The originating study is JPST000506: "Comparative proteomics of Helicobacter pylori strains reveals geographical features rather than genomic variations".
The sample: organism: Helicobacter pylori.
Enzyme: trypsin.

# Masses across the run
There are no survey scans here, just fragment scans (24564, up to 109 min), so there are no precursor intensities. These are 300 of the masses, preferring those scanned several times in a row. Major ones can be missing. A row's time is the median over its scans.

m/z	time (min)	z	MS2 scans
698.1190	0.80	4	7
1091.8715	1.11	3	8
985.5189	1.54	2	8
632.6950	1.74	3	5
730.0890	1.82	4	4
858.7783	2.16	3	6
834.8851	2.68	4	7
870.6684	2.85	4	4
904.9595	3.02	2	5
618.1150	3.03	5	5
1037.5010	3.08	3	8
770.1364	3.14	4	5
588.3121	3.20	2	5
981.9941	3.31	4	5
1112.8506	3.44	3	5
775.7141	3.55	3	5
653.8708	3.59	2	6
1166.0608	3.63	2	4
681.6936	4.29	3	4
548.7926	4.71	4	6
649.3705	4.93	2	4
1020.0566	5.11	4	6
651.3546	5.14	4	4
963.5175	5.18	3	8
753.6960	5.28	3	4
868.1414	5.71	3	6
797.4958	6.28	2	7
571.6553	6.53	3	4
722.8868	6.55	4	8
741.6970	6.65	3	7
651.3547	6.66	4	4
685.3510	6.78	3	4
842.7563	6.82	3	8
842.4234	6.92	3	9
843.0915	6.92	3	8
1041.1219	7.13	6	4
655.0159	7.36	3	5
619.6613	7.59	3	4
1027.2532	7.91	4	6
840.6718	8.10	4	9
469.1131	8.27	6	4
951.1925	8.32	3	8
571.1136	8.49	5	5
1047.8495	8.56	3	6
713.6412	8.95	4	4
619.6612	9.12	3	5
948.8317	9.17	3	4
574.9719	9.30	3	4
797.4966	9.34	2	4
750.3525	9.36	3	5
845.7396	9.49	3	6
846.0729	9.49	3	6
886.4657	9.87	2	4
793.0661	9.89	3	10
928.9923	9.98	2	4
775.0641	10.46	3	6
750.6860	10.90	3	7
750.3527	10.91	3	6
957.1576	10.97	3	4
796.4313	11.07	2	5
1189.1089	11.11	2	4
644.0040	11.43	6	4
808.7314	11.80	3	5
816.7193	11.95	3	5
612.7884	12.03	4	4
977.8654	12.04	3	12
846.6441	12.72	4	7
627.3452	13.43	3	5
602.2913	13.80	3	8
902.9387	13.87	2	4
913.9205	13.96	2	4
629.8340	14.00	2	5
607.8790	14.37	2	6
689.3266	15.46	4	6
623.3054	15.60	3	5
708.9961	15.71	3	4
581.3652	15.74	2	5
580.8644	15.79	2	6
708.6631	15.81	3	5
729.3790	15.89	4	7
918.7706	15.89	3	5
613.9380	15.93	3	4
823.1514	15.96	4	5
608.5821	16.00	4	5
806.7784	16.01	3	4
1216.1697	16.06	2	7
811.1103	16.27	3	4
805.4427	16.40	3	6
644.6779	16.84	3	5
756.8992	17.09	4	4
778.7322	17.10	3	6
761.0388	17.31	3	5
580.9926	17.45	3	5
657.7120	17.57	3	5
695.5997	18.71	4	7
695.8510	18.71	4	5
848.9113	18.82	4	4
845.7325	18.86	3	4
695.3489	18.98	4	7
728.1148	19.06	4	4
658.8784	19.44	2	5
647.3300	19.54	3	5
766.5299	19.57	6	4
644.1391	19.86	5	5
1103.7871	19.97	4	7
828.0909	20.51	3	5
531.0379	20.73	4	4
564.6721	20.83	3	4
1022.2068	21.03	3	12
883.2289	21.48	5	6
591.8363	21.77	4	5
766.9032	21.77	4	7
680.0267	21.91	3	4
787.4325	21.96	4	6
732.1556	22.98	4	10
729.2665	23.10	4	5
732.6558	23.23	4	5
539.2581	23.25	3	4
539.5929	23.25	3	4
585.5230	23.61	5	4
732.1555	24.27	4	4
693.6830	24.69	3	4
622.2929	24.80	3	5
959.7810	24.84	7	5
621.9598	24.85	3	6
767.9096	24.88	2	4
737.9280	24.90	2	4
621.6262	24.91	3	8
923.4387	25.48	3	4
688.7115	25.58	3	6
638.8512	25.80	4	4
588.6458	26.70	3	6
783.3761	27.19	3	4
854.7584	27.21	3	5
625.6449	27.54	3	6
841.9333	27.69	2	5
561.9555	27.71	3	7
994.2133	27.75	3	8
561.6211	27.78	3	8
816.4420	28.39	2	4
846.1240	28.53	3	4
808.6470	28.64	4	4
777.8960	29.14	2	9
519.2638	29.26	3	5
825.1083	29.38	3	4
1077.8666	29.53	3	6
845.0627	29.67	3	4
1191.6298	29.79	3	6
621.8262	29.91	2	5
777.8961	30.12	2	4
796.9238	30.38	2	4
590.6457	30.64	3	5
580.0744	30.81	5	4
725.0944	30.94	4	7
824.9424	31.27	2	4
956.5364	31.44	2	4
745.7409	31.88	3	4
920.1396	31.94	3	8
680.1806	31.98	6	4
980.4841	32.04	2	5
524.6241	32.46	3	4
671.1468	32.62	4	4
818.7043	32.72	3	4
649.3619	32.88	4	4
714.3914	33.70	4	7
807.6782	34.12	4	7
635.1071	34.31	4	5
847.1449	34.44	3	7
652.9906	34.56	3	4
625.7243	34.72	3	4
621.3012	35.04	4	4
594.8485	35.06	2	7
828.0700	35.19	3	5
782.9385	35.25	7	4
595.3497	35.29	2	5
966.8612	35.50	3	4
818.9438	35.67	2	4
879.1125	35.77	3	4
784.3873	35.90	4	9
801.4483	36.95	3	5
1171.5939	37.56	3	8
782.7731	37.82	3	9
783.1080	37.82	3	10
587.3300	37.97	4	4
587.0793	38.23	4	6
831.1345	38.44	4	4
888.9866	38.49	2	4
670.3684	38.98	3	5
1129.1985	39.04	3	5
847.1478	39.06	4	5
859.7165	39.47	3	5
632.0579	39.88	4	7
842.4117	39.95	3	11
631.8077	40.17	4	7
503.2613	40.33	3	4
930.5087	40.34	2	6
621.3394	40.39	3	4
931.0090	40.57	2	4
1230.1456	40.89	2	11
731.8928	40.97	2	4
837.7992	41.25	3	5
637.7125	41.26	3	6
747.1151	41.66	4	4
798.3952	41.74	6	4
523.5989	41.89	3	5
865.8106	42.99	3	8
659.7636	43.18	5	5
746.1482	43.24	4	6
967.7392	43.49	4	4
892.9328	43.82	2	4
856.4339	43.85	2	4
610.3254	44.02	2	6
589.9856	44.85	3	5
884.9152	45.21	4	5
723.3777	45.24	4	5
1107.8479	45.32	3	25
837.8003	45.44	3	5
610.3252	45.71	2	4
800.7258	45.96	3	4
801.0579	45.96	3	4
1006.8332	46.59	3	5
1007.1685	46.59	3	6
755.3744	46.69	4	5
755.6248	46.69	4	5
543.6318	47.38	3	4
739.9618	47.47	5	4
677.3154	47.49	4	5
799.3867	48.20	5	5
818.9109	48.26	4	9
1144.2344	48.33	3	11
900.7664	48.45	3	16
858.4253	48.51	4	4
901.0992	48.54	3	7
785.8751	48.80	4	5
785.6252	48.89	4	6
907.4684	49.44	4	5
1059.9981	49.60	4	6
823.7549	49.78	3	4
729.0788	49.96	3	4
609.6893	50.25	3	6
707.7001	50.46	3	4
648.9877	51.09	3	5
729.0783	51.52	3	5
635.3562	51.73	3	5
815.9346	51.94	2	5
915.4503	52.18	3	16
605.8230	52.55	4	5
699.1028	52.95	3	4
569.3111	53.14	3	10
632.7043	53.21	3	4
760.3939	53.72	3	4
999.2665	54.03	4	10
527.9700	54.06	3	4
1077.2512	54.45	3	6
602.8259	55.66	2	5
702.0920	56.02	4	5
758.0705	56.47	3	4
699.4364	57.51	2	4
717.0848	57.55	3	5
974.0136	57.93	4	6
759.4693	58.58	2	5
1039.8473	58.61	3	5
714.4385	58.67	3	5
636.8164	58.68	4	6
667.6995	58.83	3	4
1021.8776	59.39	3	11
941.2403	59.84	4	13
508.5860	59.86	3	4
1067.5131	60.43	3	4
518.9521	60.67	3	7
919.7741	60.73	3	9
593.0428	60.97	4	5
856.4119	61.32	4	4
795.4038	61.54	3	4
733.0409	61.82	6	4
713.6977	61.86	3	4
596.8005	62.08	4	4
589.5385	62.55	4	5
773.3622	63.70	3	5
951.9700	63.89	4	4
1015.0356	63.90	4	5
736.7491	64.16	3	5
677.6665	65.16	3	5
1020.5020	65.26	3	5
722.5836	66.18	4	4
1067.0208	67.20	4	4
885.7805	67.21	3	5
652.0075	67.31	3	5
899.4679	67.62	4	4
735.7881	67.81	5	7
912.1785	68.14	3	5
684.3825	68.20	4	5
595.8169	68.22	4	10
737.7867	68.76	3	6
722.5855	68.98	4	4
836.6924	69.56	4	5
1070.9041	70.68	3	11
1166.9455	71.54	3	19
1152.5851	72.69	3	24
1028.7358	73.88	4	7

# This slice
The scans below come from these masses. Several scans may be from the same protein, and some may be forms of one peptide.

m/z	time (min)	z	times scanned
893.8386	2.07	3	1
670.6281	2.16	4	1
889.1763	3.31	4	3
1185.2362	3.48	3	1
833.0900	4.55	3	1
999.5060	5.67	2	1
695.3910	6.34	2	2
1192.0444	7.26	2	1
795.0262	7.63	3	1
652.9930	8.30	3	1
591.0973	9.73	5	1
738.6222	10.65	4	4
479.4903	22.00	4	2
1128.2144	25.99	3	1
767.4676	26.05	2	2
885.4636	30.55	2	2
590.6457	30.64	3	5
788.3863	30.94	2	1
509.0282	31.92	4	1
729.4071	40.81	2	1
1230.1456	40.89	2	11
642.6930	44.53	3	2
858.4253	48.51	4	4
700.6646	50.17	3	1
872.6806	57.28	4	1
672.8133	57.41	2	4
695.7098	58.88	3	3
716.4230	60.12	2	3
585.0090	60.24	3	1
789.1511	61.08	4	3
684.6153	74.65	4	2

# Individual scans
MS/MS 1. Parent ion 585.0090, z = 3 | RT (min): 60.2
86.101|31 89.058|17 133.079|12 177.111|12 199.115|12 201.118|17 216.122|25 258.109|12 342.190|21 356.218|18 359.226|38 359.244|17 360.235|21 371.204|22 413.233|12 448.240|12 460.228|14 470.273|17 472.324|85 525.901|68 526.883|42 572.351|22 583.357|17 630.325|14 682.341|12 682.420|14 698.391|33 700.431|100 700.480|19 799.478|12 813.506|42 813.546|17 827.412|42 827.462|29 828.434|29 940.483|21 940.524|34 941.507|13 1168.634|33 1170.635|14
Assignments: y3+ +AIR at 359.244, y4+ +L at 472.324, y6+ +DL at 700.431, y7+ +L at 813.506, b5+ at 470.273, b6+ +I at 583.357, b7+ +D at 698.391, b8+ +E at 827.412, b9+ +I at 940.524, b11+ +LD at 1168.634, y6-H2O+ at 682.420, internal EIL at 356.218
Best hit: KGAVNIDEILDLLAIR
Match probability: 99%
Also possible: -

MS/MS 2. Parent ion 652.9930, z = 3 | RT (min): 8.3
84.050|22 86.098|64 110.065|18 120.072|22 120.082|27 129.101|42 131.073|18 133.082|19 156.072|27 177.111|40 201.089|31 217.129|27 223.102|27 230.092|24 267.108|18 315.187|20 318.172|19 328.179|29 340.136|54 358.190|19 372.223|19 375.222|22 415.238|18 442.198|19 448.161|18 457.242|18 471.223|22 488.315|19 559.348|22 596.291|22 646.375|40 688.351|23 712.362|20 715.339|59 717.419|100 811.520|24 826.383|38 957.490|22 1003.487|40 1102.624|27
Assignments: y3+ +VEK at 375.222, y4+ +L at 488.315, y5+ +A at 559.348, y6+ +S at 646.375, y7+ +A at 717.419, y12+ at 1102.624, y6-NH3++ at 315.187, a2+ at 129.101, imm. L/I at 86.098, imm. F at 120.082
Best hit: GVSYFDWGASGLASALVEK
Match probability: 90%
Also possible: -

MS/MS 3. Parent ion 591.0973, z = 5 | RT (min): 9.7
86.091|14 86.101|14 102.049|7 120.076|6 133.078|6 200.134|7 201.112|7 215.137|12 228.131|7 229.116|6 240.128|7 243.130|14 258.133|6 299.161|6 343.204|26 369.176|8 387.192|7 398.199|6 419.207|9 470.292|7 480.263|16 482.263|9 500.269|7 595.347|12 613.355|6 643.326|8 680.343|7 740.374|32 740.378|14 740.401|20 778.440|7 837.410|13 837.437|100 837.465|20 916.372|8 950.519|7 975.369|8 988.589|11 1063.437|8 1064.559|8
Assignments: y3+ +PAR at 343.204, y4+ +H at 480.263, y5+ +Y at 643.326, y6+ +P at 740.378, y7+ +P at 837.437, y8+ +L at 950.519, y9+ +N at 1064.559, b2+ +LE at 243.130, b5+ +IGS at 500.269, b6+ +L at 613.355, b5-H2O+ at 482.263, b6-H2O+ at 595.347, a2+ at 215.137, internal LN at 228.131, internal VE at 229.116
Best hit: LEIGSLVEDDFHNFSALNLPPYHPAR
Match probability: 90%
Also possible: -

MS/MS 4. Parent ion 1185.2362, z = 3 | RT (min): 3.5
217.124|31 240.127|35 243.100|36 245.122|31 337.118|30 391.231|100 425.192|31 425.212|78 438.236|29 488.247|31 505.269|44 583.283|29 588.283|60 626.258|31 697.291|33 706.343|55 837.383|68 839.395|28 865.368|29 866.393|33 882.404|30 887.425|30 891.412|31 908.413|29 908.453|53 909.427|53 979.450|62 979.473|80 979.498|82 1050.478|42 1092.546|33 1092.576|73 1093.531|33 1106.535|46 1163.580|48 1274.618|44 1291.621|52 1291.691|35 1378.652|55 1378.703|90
Assignments: y3+ +PFK at 391.231, y4+ +N at 505.269, y6+ +SN at 706.343, y7+ +M at 837.383, y8+ +A at 908.413, y9+ +A at 979.473, y10+ +L at 1092.546, y11+ +A at 1163.580, y13+ +SQ at 1378.703, b5+ at 425.212, b10+ at 1050.478, b12+ +QI at 1291.621, y4-NH3+ at 488.247, y8-NH3+ at 891.412, y12-NH3+ at 1274.618
Best hit: NAPAAGQYNYQINQEQASNLSQALAAMSNNPFK
Match probability: 90%
Also possible: -

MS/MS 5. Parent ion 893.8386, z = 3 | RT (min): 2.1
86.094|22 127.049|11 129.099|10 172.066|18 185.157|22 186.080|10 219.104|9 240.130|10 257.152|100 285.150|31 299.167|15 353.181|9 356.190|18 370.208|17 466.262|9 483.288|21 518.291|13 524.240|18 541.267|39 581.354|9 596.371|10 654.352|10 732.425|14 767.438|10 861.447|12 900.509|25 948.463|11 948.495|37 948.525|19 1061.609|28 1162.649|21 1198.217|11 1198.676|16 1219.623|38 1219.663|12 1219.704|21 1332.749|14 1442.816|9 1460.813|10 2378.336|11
Assignments: y4+ at 518.291, y6+ +TL at 732.425, y8+ +SE at 948.495, y10+ +TI at 1162.649, y11+ +G at 1219.663, y12+ +I at 1332.749, y13+ +Q at 1460.813, y16++ +KPN at 900.509, b3+ +[Carbamidomethyl]-NIA at 356.190, b5+ +NA at 541.267, b6+ +I at 654.352, b7+ +L at 767.438, b11+ at 1219.704, y17-NH3++ at 948.525, y19-NH3++ at 1061.609, y22-NH3+ at 2378.336, b5-NH3+ at 524.240, internal IANA at 370.208, imm. L/I at 86.094
Best hit: [Carbamidomethyl]-NIANAILIKPNQIGTISETLETIR
Match probability: 70%
Also possible: -

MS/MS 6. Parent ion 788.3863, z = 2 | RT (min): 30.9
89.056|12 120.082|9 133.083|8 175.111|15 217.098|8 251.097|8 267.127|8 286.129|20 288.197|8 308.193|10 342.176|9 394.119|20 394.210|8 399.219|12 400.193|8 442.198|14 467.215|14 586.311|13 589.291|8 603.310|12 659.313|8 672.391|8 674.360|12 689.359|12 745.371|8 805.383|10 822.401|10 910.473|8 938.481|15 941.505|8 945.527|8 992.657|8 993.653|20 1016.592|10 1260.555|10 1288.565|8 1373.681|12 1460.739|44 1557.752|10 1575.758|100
Assignments: none
Best hit: not identified

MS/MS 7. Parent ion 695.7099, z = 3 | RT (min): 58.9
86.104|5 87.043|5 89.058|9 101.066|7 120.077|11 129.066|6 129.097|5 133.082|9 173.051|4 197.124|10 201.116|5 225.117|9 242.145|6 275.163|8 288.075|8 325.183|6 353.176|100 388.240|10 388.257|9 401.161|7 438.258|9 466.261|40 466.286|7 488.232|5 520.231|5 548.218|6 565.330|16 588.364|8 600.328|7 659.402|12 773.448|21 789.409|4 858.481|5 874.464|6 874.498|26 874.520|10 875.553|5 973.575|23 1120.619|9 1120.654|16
Assignments: y3+ +LQK at 388.257, y5+ +SL at 588.364, y6+ +A at 659.402, y7+ +N at 773.448, y8+ +T at 874.498, y9+ +V at 973.575, y10+ +F at 1120.619, b2+ +[Gln->pyro-Glu]-QI at 225.117, b3+ +Q at 353.176, b4+ +L at 466.261, b5+ +V at 565.330, y16-NH3++ at 858.481, a2+ at 197.124, a3+ at 325.183, internal IQ at 242.145, internal GDDL at 401.161, imm. F at 120.077
Best hit: [Gln->pyro-Glu]-QIQLVGDDLFVTNASLLQK
Match probability: 50%
Also possible: [Gln->pyro-Glu]-QIQLVGDDLFVTNASILQK, 50%

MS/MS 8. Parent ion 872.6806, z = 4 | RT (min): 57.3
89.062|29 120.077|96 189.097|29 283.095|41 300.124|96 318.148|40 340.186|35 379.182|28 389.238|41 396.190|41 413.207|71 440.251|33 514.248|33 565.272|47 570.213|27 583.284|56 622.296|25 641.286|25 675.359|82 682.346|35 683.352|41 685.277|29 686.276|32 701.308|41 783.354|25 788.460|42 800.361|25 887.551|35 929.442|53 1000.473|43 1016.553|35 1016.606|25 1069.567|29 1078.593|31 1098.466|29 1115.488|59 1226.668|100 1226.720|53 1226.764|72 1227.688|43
Assignments: y3+ +IEK at 389.238, y6+ +SQA at 675.359, y7+ +I at 788.460, y9+ +EV at 1016.553, y11+ +PL at 1226.720, b2+ +[Carbamidomethyl]-NQ at 300.124, b3+ +L at 413.207, b4+ +T at 514.248, b11+ at 1115.488, b3-NH3+ at 396.190, b5-H2O+ at 583.284, b6-H2O+ at 682.346, b11-NH3+ at 1098.466, internal EPL at 340.186, imm. F at 120.077
Best hit: [Carbamidomethyl]-NQLTSVGDEGGFAPNFNNNVEPLEVISQAIEK
Match probability: 40%
Also possible: -

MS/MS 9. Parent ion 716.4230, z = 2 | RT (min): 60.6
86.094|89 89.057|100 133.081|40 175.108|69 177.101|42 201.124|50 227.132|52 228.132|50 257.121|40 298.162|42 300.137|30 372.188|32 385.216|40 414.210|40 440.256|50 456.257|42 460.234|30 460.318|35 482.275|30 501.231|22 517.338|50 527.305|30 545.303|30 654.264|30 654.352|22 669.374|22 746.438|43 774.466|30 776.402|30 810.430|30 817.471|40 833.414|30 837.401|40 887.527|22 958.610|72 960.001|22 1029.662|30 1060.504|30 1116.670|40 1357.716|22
Assignments: none
Best hit: no confident match

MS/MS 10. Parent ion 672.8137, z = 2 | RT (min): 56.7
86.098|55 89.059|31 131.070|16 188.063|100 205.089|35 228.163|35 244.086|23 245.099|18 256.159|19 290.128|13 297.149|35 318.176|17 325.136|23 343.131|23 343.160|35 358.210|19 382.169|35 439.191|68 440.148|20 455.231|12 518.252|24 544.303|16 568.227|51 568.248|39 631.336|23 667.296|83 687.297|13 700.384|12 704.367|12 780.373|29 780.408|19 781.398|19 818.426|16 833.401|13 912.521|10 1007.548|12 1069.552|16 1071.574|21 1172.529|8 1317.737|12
Assignments: y2+ +IW at 318.176, b4+ at 382.169, b5+ +G at 439.191, b6+ +E at 568.227, b7+ +V at 667.296, b8+ +L at 780.373, a3+ at 297.149, internal VGGE at 343.160, imm. L/I at 86.098
Best hit: [Gln->pyro-Glu]-QNVGGEVLC[Carbamidomethyl]SIW
Match probability: 90%
Also possible: -

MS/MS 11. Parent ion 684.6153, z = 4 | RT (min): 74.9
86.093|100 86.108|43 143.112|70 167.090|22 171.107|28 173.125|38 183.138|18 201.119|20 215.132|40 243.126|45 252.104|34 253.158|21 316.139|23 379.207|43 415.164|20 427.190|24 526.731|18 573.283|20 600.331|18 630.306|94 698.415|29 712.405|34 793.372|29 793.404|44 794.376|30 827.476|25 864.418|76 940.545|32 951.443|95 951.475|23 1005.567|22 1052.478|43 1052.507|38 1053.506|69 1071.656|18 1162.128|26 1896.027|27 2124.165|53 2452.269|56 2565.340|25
Assignments: none
Best hit: not identified

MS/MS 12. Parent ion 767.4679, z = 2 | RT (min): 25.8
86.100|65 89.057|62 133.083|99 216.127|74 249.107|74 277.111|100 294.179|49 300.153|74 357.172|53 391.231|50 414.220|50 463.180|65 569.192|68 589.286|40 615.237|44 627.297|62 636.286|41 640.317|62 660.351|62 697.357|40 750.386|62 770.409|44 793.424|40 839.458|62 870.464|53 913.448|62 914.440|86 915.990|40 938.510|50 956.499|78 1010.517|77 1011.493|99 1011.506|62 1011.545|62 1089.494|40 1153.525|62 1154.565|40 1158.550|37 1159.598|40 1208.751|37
Assignments: none
Best hit: none found

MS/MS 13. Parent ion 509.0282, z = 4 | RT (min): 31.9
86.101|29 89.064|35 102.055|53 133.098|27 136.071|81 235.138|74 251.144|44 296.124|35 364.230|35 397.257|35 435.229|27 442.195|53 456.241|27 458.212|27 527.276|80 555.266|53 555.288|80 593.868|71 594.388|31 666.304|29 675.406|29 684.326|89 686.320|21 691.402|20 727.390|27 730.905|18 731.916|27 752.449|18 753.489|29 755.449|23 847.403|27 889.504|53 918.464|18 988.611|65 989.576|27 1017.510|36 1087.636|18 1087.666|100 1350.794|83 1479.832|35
Assignments: y3+ +HLK at 397.257, y8+ at 988.611, y9+ +V at 1087.666, y10++ +V at 593.868, y11++ +Y at 675.406, y15++ at 889.504, b5+ at 442.195, b6+ +I at 555.288, b7+ +E at 684.326, b8+ +Y at 847.403, b7-H2O+ at 666.304, imm. E at 102.055
Best hit: APSEGIEYVVVHELLHLK
Match probability: 90%
Also possible: -

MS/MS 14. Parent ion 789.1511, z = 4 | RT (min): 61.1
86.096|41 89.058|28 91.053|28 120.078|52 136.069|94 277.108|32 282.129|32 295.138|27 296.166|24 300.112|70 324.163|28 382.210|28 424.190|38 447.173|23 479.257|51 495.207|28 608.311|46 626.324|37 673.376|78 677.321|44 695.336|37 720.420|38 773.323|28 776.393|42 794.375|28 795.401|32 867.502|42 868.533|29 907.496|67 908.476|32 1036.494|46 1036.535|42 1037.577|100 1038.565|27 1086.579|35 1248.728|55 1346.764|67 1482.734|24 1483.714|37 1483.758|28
Assignments: y6+ at 720.420, y7+ +F at 867.502, y12++ at 673.376, b5+ at 608.311, b6+ +S at 695.336, b8+ +VL at 907.496, b9+ +E at 1036.535, b13+ at 1482.734, b6-H2O+ at 677.321, b7-H2O+ at 776.393, internal PNGL at 382.210, internal YYP at 424.190, imm. L/I at 86.096, imm. F at 120.078
Best hit: IEEVHSVLEPSDFYYPPNGLFFEIALK
Match probability: 90%
Also possible: -

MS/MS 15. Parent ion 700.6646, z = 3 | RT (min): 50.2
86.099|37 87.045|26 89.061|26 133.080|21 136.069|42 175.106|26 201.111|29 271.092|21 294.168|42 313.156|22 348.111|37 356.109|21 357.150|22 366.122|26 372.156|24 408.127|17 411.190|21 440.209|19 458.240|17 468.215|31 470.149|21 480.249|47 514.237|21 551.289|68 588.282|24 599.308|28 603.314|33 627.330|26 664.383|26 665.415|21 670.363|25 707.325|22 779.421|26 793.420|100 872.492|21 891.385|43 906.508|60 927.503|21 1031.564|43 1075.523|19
Assignments: y4+ at 551.289, y5+ +L at 664.383, y6+ +E at 793.420, y7+ +L at 906.508, b3+ +DSY at 366.122, b6+ +LVE at 707.325, imm. L/I at 86.099
Best hit: DSYLVEDENELELAWFK
Match probability: 45%
Also possible: DSYLVEDENELEIAWFK, 45%

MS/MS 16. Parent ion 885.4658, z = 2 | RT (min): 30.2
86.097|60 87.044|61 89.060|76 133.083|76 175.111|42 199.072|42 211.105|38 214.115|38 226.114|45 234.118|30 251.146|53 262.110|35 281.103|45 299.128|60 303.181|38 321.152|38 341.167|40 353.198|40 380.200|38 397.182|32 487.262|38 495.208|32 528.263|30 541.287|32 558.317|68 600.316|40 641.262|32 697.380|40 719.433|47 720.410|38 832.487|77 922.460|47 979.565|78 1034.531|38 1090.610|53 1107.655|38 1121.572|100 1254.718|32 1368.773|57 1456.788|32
Assignments: y6+ at 719.433, y7+ +L at 832.487, y8+ +F at 979.565, y10+ +FQ at 1254.718, b2+ +VN at 214.115, y9-NH3+ at 1090.610, imm. L/I at 86.097
Best hit: VNTSNFQFLFNLGLR
Match probability: 90%
Also possible: -

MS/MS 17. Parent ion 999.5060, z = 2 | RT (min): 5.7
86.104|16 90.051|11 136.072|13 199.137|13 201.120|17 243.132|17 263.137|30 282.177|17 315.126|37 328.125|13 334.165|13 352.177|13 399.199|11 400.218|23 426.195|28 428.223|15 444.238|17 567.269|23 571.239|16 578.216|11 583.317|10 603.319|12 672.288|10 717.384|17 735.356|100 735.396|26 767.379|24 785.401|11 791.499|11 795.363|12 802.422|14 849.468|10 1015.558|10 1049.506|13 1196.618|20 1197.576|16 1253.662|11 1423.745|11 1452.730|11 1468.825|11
Assignments: y4+ at 567.269, y6+ +PA at 735.356, y9+ +NSI at 1049.506, y10+ +F at 1196.618, y12+ +NL at 1423.745, b3+ +AQD at 315.126, b7+ at 802.422, b6-NH3+ at 672.288, internal IPA at 282.177, internal PAEQ at 426.195, imm. Y at 136.072
Best hit: AQDIFNLFNSIPAEQYK
Match probability: 65%
Also possible: -

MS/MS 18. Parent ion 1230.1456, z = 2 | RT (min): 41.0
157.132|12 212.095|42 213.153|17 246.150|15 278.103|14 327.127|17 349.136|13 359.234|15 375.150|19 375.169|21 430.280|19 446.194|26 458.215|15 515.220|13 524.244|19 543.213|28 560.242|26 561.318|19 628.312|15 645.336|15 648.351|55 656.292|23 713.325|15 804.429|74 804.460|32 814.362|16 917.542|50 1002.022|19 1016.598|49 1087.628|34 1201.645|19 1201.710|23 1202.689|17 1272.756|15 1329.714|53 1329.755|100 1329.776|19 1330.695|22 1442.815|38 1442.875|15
Assignments: y3+ +LAR at 359.234, y4+ +A at 430.280, y5+ +M at 561.318, y6+ +S at 648.351, y8+ +GV at 804.429, y10+ +VL at 1016.598, y11+ +A at 1087.628, y14+ +GAN at 1329.714, y15+ +L at 1442.815, b5+ at 458.215, b8-H2O+ at 814.362, a2+ at 157.132, internal PNY at 375.169, internal PNYAN at 560.242
Best hit: ALDGTPNYANLGANAVLGVSMALAR
Match probability: 90%
Also possible: -

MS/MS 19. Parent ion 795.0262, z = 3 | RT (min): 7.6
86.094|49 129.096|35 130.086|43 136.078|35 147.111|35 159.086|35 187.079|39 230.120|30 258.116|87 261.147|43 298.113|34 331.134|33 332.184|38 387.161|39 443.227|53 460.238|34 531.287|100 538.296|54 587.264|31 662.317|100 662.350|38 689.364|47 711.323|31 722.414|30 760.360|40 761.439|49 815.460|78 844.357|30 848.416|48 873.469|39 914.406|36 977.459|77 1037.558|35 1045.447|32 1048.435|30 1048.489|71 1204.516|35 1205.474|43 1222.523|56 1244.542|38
Assignments: y1+ +K at 147.111, y5+ at 531.287, y6+ +M at 662.317, y7+ +W at 848.416, y8+ +E at 977.459, y9+ +A at 1048.489, b10+ at 1222.523, y1-NH3+ at 130.086, y4-NH3+ at 443.227, b6-NH3+ at 711.323, b10-NH3+ at 1205.474, imm. L/I at 86.094, imm. Y at 136.078
Best hit: AWIENNDYESLAEWMAQANK
Match probability: 90%
Also possible: -

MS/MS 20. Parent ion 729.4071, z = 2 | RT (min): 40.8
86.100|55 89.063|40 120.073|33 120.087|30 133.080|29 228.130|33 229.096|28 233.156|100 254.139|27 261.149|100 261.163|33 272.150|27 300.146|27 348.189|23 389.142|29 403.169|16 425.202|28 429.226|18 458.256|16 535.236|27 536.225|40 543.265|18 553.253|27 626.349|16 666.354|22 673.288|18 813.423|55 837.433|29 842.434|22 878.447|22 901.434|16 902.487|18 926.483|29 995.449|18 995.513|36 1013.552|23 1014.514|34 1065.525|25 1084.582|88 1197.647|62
Assignments: y3+ +YDK at 425.202, y4+ +Q at 553.253, y5+ +L at 666.354, y6+ +F at 813.423, y7+ +L at 926.483, y9+ +AS at 1084.582, y10+ +L at 1197.647, b2+ +LF at 261.163, y4-NH3+ at 536.225, y8-H2O+ at 995.513
Best hit: LFLASLFLQYDK
Match probability: 99%
Also possible: -

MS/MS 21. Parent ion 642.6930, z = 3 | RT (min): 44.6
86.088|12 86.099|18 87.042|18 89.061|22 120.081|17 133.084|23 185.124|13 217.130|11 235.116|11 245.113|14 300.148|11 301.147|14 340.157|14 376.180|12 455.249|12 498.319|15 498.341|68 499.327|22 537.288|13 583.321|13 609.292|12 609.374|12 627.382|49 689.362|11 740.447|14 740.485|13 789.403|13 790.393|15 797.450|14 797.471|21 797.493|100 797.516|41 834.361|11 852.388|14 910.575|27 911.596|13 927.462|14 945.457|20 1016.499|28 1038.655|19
Assignments: y7+ at 797.493, y8+ +L at 910.575, b8+ at 1016.499, imm. L/I at 86.099
Best hit: AHYKKEC[Carbamidomethyl]VLDPLILAR
Match probability: 60%
Also possible: -

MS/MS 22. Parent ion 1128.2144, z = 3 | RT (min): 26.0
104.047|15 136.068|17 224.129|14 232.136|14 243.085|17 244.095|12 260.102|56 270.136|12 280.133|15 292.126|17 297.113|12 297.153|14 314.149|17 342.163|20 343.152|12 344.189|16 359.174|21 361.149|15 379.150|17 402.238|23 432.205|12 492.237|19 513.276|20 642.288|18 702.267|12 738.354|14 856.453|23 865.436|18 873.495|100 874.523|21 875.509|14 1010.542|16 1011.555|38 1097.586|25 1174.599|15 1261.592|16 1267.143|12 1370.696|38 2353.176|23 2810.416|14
Assignments: y8+ at 873.495, y9+ +H at 1010.542, y10+ +S at 1097.586, y12+ +C[Carbamidomethyl]I at 1370.696, y22++ at 1267.143, b2+ +MQ at 260.102, b3+ +V at 359.174, y5-NH3+ at 513.276, y8-NH3+ at 856.453, y21-NH3+ at 2353.176
Best hit: MQVSQYLYKNAQSIWGDC[Carbamidomethyl]ISHPFVQGIGR
Match probability: 50%
Also possible: MQVSQYLYQNAQSIWGDC[Carbamidomethyl]ISHPFVQGIGR, 40%

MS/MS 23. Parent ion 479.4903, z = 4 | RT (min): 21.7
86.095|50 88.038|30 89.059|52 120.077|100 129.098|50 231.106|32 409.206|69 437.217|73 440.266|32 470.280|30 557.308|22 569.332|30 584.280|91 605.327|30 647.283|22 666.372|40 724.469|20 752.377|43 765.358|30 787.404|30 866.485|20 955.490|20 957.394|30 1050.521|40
Assignments: none
Best hit: no reliable match

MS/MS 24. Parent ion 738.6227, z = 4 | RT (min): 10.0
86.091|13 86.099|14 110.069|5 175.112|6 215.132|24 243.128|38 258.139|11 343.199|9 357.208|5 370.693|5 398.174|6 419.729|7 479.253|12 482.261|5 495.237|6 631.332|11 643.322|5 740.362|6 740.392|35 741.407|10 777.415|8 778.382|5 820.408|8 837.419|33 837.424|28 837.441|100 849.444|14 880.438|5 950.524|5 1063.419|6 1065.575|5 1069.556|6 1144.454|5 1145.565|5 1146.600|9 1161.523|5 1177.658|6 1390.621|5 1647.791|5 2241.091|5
The same neutral mass as scan 3, at another charge and at about the same time. Recurring here: scan 3's y5+, y6+, y7+ and y8+.
Assignments: y5+ at 643.322, y6+ +P at 740.392, y6++ at 370.693, y7+ +P at 837.441, y8+ +L at 950.524, y10+ +LN at 1177.658, y7-NH3+ at 820.408, b5-H2O+ at 482.261, internal PPYH at 495.237, imm. L/I at 86.099, imm. H at 110.069
Best hit: LEIGSLVEDDFHNFSALNLPPYHPAR
Match probability: 60%
Also possible: -

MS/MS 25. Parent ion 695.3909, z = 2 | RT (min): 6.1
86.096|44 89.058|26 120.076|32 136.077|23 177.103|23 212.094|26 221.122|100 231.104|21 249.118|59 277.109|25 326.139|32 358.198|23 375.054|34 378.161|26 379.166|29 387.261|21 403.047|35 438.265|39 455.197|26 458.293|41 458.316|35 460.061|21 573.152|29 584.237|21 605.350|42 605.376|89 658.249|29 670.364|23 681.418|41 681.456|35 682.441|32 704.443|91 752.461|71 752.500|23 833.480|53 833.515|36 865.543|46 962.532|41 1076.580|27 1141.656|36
Assignments: y3+ +NPK at 358.198, y6+ +PLL at 681.418, y7+ +A at 752.461, y8+ +L at 865.543, y10+ +EF at 1141.656, b2+ +TF at 249.118, b3+ +E at 378.161, imm. L/I at 86.096
Best hit: TFEFLAPLLNPK
Match probability: 90%
Also possible: -

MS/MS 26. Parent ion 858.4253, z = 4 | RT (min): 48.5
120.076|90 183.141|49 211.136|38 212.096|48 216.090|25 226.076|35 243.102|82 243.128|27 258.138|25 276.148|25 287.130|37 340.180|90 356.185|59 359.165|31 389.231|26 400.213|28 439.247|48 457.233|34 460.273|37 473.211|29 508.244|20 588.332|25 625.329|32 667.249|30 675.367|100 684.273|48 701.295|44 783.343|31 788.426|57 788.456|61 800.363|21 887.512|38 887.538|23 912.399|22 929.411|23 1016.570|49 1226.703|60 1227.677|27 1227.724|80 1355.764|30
Assignments: y4+ at 460.273, y5+ +Q at 588.332, y6+ +S at 675.367, y7+ +I at 788.456, y8+ +V at 887.512, y9+ +E at 1016.570, y11+ +PL at 1226.703, y12+ +E at 1355.764, b4+ at 457.233, b6-H2O+ at 625.329, internal PNFN at 473.211, internal PNFNNN at 701.295
Best hit: NQLTSVGDEGGFAPNFNNNVEPLEVISQAIEK
Match probability: 90%
Also possible: -

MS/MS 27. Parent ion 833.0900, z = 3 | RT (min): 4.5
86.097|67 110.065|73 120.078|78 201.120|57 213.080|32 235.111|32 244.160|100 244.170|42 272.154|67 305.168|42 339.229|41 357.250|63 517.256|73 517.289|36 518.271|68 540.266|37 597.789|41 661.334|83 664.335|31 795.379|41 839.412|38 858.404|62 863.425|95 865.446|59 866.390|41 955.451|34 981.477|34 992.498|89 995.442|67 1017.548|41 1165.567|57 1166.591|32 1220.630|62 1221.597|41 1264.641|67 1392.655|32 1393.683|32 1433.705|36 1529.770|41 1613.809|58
Assignments: y3+ +PIK at 357.250, y4+ +C[Carbamidomethyl] at 517.289, y6+ +GS at 661.334, y8+ +TT at 863.425, imm. L/I at 86.097, imm. F at 120.078
Best hit: TPLKDEVFSFIDLETTGSC[Carbamidomethyl]PIK
Match probability: 30%
Also possible: TPLKDEVFSFIDLETTGSC[Carbamidomethyl]PLK, 30%

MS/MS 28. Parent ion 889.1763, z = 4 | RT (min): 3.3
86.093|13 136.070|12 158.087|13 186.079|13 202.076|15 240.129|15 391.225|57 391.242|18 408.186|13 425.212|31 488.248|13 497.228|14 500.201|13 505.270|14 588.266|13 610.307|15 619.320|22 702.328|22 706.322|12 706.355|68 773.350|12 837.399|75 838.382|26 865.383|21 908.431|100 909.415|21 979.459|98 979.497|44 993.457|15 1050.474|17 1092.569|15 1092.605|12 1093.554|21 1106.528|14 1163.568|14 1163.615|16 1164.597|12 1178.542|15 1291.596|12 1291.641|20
Same neutral mass as scan 4, in a different charge state and at about the same time. Recurring here: scan 4's b12+, y4+, y6+, y7+, y8+, y9+, y10+ and y11+.
Assignments: y4+ at 505.270, y5+ +N at 619.320, y6+ +S at 706.355, y7+ +M at 837.399, y8+ +A at 908.431, y9+ +A at 979.459, y10+ +L at 1092.569, y11+ +A at 1163.568, y12+ +Q at 1291.641, b5+ at 425.212, b8+ +GQY at 773.350, b10+ +NY at 1050.474, b11+ +Q at 1178.542, b12+ +I at 1291.596, y4-NH3+ at 488.248, b5-NH3+ at 408.186
Best hit: NAPAAGQYNYQINQEQASNLSQALAAMSNNPFK
Match probability: 90%
Also possible: -

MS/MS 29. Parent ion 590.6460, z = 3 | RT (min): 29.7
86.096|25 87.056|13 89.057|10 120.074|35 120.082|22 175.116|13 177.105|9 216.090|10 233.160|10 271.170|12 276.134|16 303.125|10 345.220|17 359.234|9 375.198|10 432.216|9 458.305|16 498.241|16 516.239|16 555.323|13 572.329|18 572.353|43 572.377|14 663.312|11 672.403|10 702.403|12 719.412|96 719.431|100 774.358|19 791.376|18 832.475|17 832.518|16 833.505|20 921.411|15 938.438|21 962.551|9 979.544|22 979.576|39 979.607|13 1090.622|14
Assignments: y1+ +R at 175.116, y3+ +GL at 345.220, y4+ +L at 458.305, y5+ +N at 572.353, y6+ +F at 719.412, y7+ +L at 832.518, y8+ +F at 979.576, b5+ at 516.239, b6+ +F at 663.312, b7+ +Q at 791.376, b8+ +F at 938.438, y5-NH3+ at 555.323, y6-NH3+ at 702.403, y8-NH3+ at 962.551, y9-NH3+ at 1090.622, b8-NH3+ at 921.411, internal FQ at 276.134, imm. L/I at 86.096, imm. N at 87.056, imm. F at 120.082
Best hit: VNTSNFQFLFNLGLR
Match probability: 99%
Also possible: -

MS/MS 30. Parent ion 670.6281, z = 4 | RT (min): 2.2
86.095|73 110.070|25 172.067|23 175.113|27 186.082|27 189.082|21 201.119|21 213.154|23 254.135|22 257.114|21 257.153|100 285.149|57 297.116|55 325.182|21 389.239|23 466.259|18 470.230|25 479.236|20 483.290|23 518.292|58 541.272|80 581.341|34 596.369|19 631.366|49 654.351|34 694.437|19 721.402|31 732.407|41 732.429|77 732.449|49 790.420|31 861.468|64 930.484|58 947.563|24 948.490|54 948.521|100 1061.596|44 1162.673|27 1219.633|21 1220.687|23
Assignments: y4+ at 518.292, y5+ +L at 631.366, y6+ +T at 732.429, y7+ +E at 861.468, y8+ +S at 948.490, y9+ +I at 1061.596, y11+ +GT at 1219.633, y21++ at 1162.673, b4+ at 470.230, b5+ +A at 541.272, b6+ +I at 654.351, y8-H2O+ at 930.484, y17-NH3++ at 948.521, imm. L/I at 86.095
Best hit: [Carbamidomethyl]-NIANAILIKPNQIGTISETLETIR
Match probability: 40%
Also possible: -

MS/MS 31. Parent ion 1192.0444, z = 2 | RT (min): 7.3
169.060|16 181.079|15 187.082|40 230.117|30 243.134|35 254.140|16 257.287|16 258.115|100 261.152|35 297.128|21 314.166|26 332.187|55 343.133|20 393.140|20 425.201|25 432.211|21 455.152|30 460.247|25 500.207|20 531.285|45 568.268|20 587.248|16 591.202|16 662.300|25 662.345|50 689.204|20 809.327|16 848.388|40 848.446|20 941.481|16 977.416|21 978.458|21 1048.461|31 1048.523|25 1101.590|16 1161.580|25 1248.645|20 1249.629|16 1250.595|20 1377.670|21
Assignments: y2+ +NK at 261.152, y3+ +A at 332.187, y4+ +Q at 460.247, y5+ +A at 531.285, y7+ +WM at 848.388, y9+ +AE at 1048.461, y10+ +L at 1161.580, y12+ +ES at 1377.670
Best hit: AWIENNDYESLAEWMAQANK
Match probability: 90%
Also possible: -

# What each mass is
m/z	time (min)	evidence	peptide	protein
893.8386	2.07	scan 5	[Carbamidomethyl]-NIANAILIKPNQIGTISETLETIR (uncertain)	a variant or close relative of eno, if the peptide is right
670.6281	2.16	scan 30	[Carbamidomethyl]-NIANAILIKPNQIGTISETLETIR (only a guess)	a variant or close relative of eno, if the peptide is right
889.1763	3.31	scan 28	NAPAAGQYNYQINQEQASNLSQALAAMSNNPFK	Outer membrane beta-barrel protein (A0AAE7ANM9)
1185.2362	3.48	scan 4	NAPAAGQYNYQINQEQASNLSQALAAMSNNPFK	Outer membrane beta-barrel protein (A0AAE7ANM9)
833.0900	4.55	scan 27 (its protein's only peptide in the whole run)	TPLKDEVFSFIDLETTGSC[Carbamidomethyl]PIK (only a guess)	DNA polymerase III subunit epsilon (A0AAE5P2K8), if the peptide is right (rests on one peptide)
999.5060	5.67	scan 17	AQDIFNLFNSIPAEQYK (uncertain)	Outer membrane beta-barrel protein (A0AAE7ANM9), if the peptide is right
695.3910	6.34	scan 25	TFEFLAPLLNPK	Glycosyltransferase family 8 protein (A0ABD7CBJ1)
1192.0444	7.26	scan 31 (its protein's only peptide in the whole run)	AWIENNDYESLAEWMAQANK	prephenate dehydrogenase (A0AB36KB77) (rests on one peptide)
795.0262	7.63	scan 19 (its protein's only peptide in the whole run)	AWIENNDYESLAEWMAQANK	prephenate dehydrogenase (A0AB36KB77) (rests on one peptide)
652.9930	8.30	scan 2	GVSYFDWGASGLASALVEK	Aminotransferase (A0A238GX37)
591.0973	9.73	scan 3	LEIGSLVEDDFHNFSALNLPPYHPAR	pheS
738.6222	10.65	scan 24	LEIGSLVEDDFHNFSALNLPPYHPAR (uncertain)	pheS, if the peptide is right
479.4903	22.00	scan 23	unassigned	-
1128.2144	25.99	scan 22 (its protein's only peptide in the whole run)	MQVSQYLYKNAQSIWGDC[Carbamidomethyl]ISHPFVQGIGR (uncertain)	tenA, if the peptide is right (rests on one peptide)
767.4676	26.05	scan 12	unassigned	-
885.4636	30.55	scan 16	VNTSNFQFLFNLGLR	Outer membrane beta-barrel protein (A0AAE7ANM9)
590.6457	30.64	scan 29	VNTSNFQFLFNLGLR	Outer membrane beta-barrel protein (A0AAE7ANM9)
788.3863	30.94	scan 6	unassigned	-
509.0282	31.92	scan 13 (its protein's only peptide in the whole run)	APSEGIEYVVVHELLHLK	M48 family metallopeptidase (A0AB74KN37) (rests on one peptide)
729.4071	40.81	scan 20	LFLASLFLQYDK	Glycosyltransferase family 8 protein (A0ABD7CBJ1)
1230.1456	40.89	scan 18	ALDGTPNYANLGANAVLGVSMALAR	eno
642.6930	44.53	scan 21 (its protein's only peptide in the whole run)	AHYKKEC[Carbamidomethyl]VLDPLILAR (uncertain)	Restriction endonuclease (A0A438QX36), if the peptide is right (rests on one peptide)
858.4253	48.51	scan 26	NQLTSVGDEGGFAPNFNNNVEPLEVISQAIEK	a variant or close relative of eno
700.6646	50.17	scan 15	DSYLVEDENELELAWFK (I or L uncertain)	ispH
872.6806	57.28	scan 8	[Carbamidomethyl]-NQLTSVGDEGGFAPNFNNNVEPLEVISQAIEK (only a guess)	a variant or close relative of eno, if the peptide is right
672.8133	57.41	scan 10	[Gln->pyro-Glu]-QNVGGEVLC[Carbamidomethyl]SIW	rpsH
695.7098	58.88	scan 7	[Gln->pyro-Glu]-QIQLVGDDLFVTNASLLQK (I or L uncertain)	eno
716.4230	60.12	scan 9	unassigned	-
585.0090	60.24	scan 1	KGAVNIDEILDLLAIR	Penta-phosphate guanosine-3'-pyrophosphohydrolase (A0A4Y4WU36)
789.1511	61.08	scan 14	IEEVHSVLEPSDFYYPPNGLFFEIALK	Replicative DNA helicase (A0A6F8EFF1)
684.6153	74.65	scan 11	unassigned	-

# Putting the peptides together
- Scans 4, 16, 28 and 29: 2 peptides of Outer membrane beta-barrel protein (HK440_03990, A0AAE7ANM9). These scans cover residues 403-435 and 553-567 of its 623 residues. Scan 17 may belong here too.
- Scans 7, 18 and 26: 3 peptides of Enolase (eno, P48285) or of its close relatives. Scans 5, 8 and 30 may belong here too.
- Scans 20 and 25: 2 peptides of Glycosyltransferase family 8 protein (HGK51_00740, A0ABD7CBJ1). These scans cover residues 120-131 and 335-346 of its 370 residues.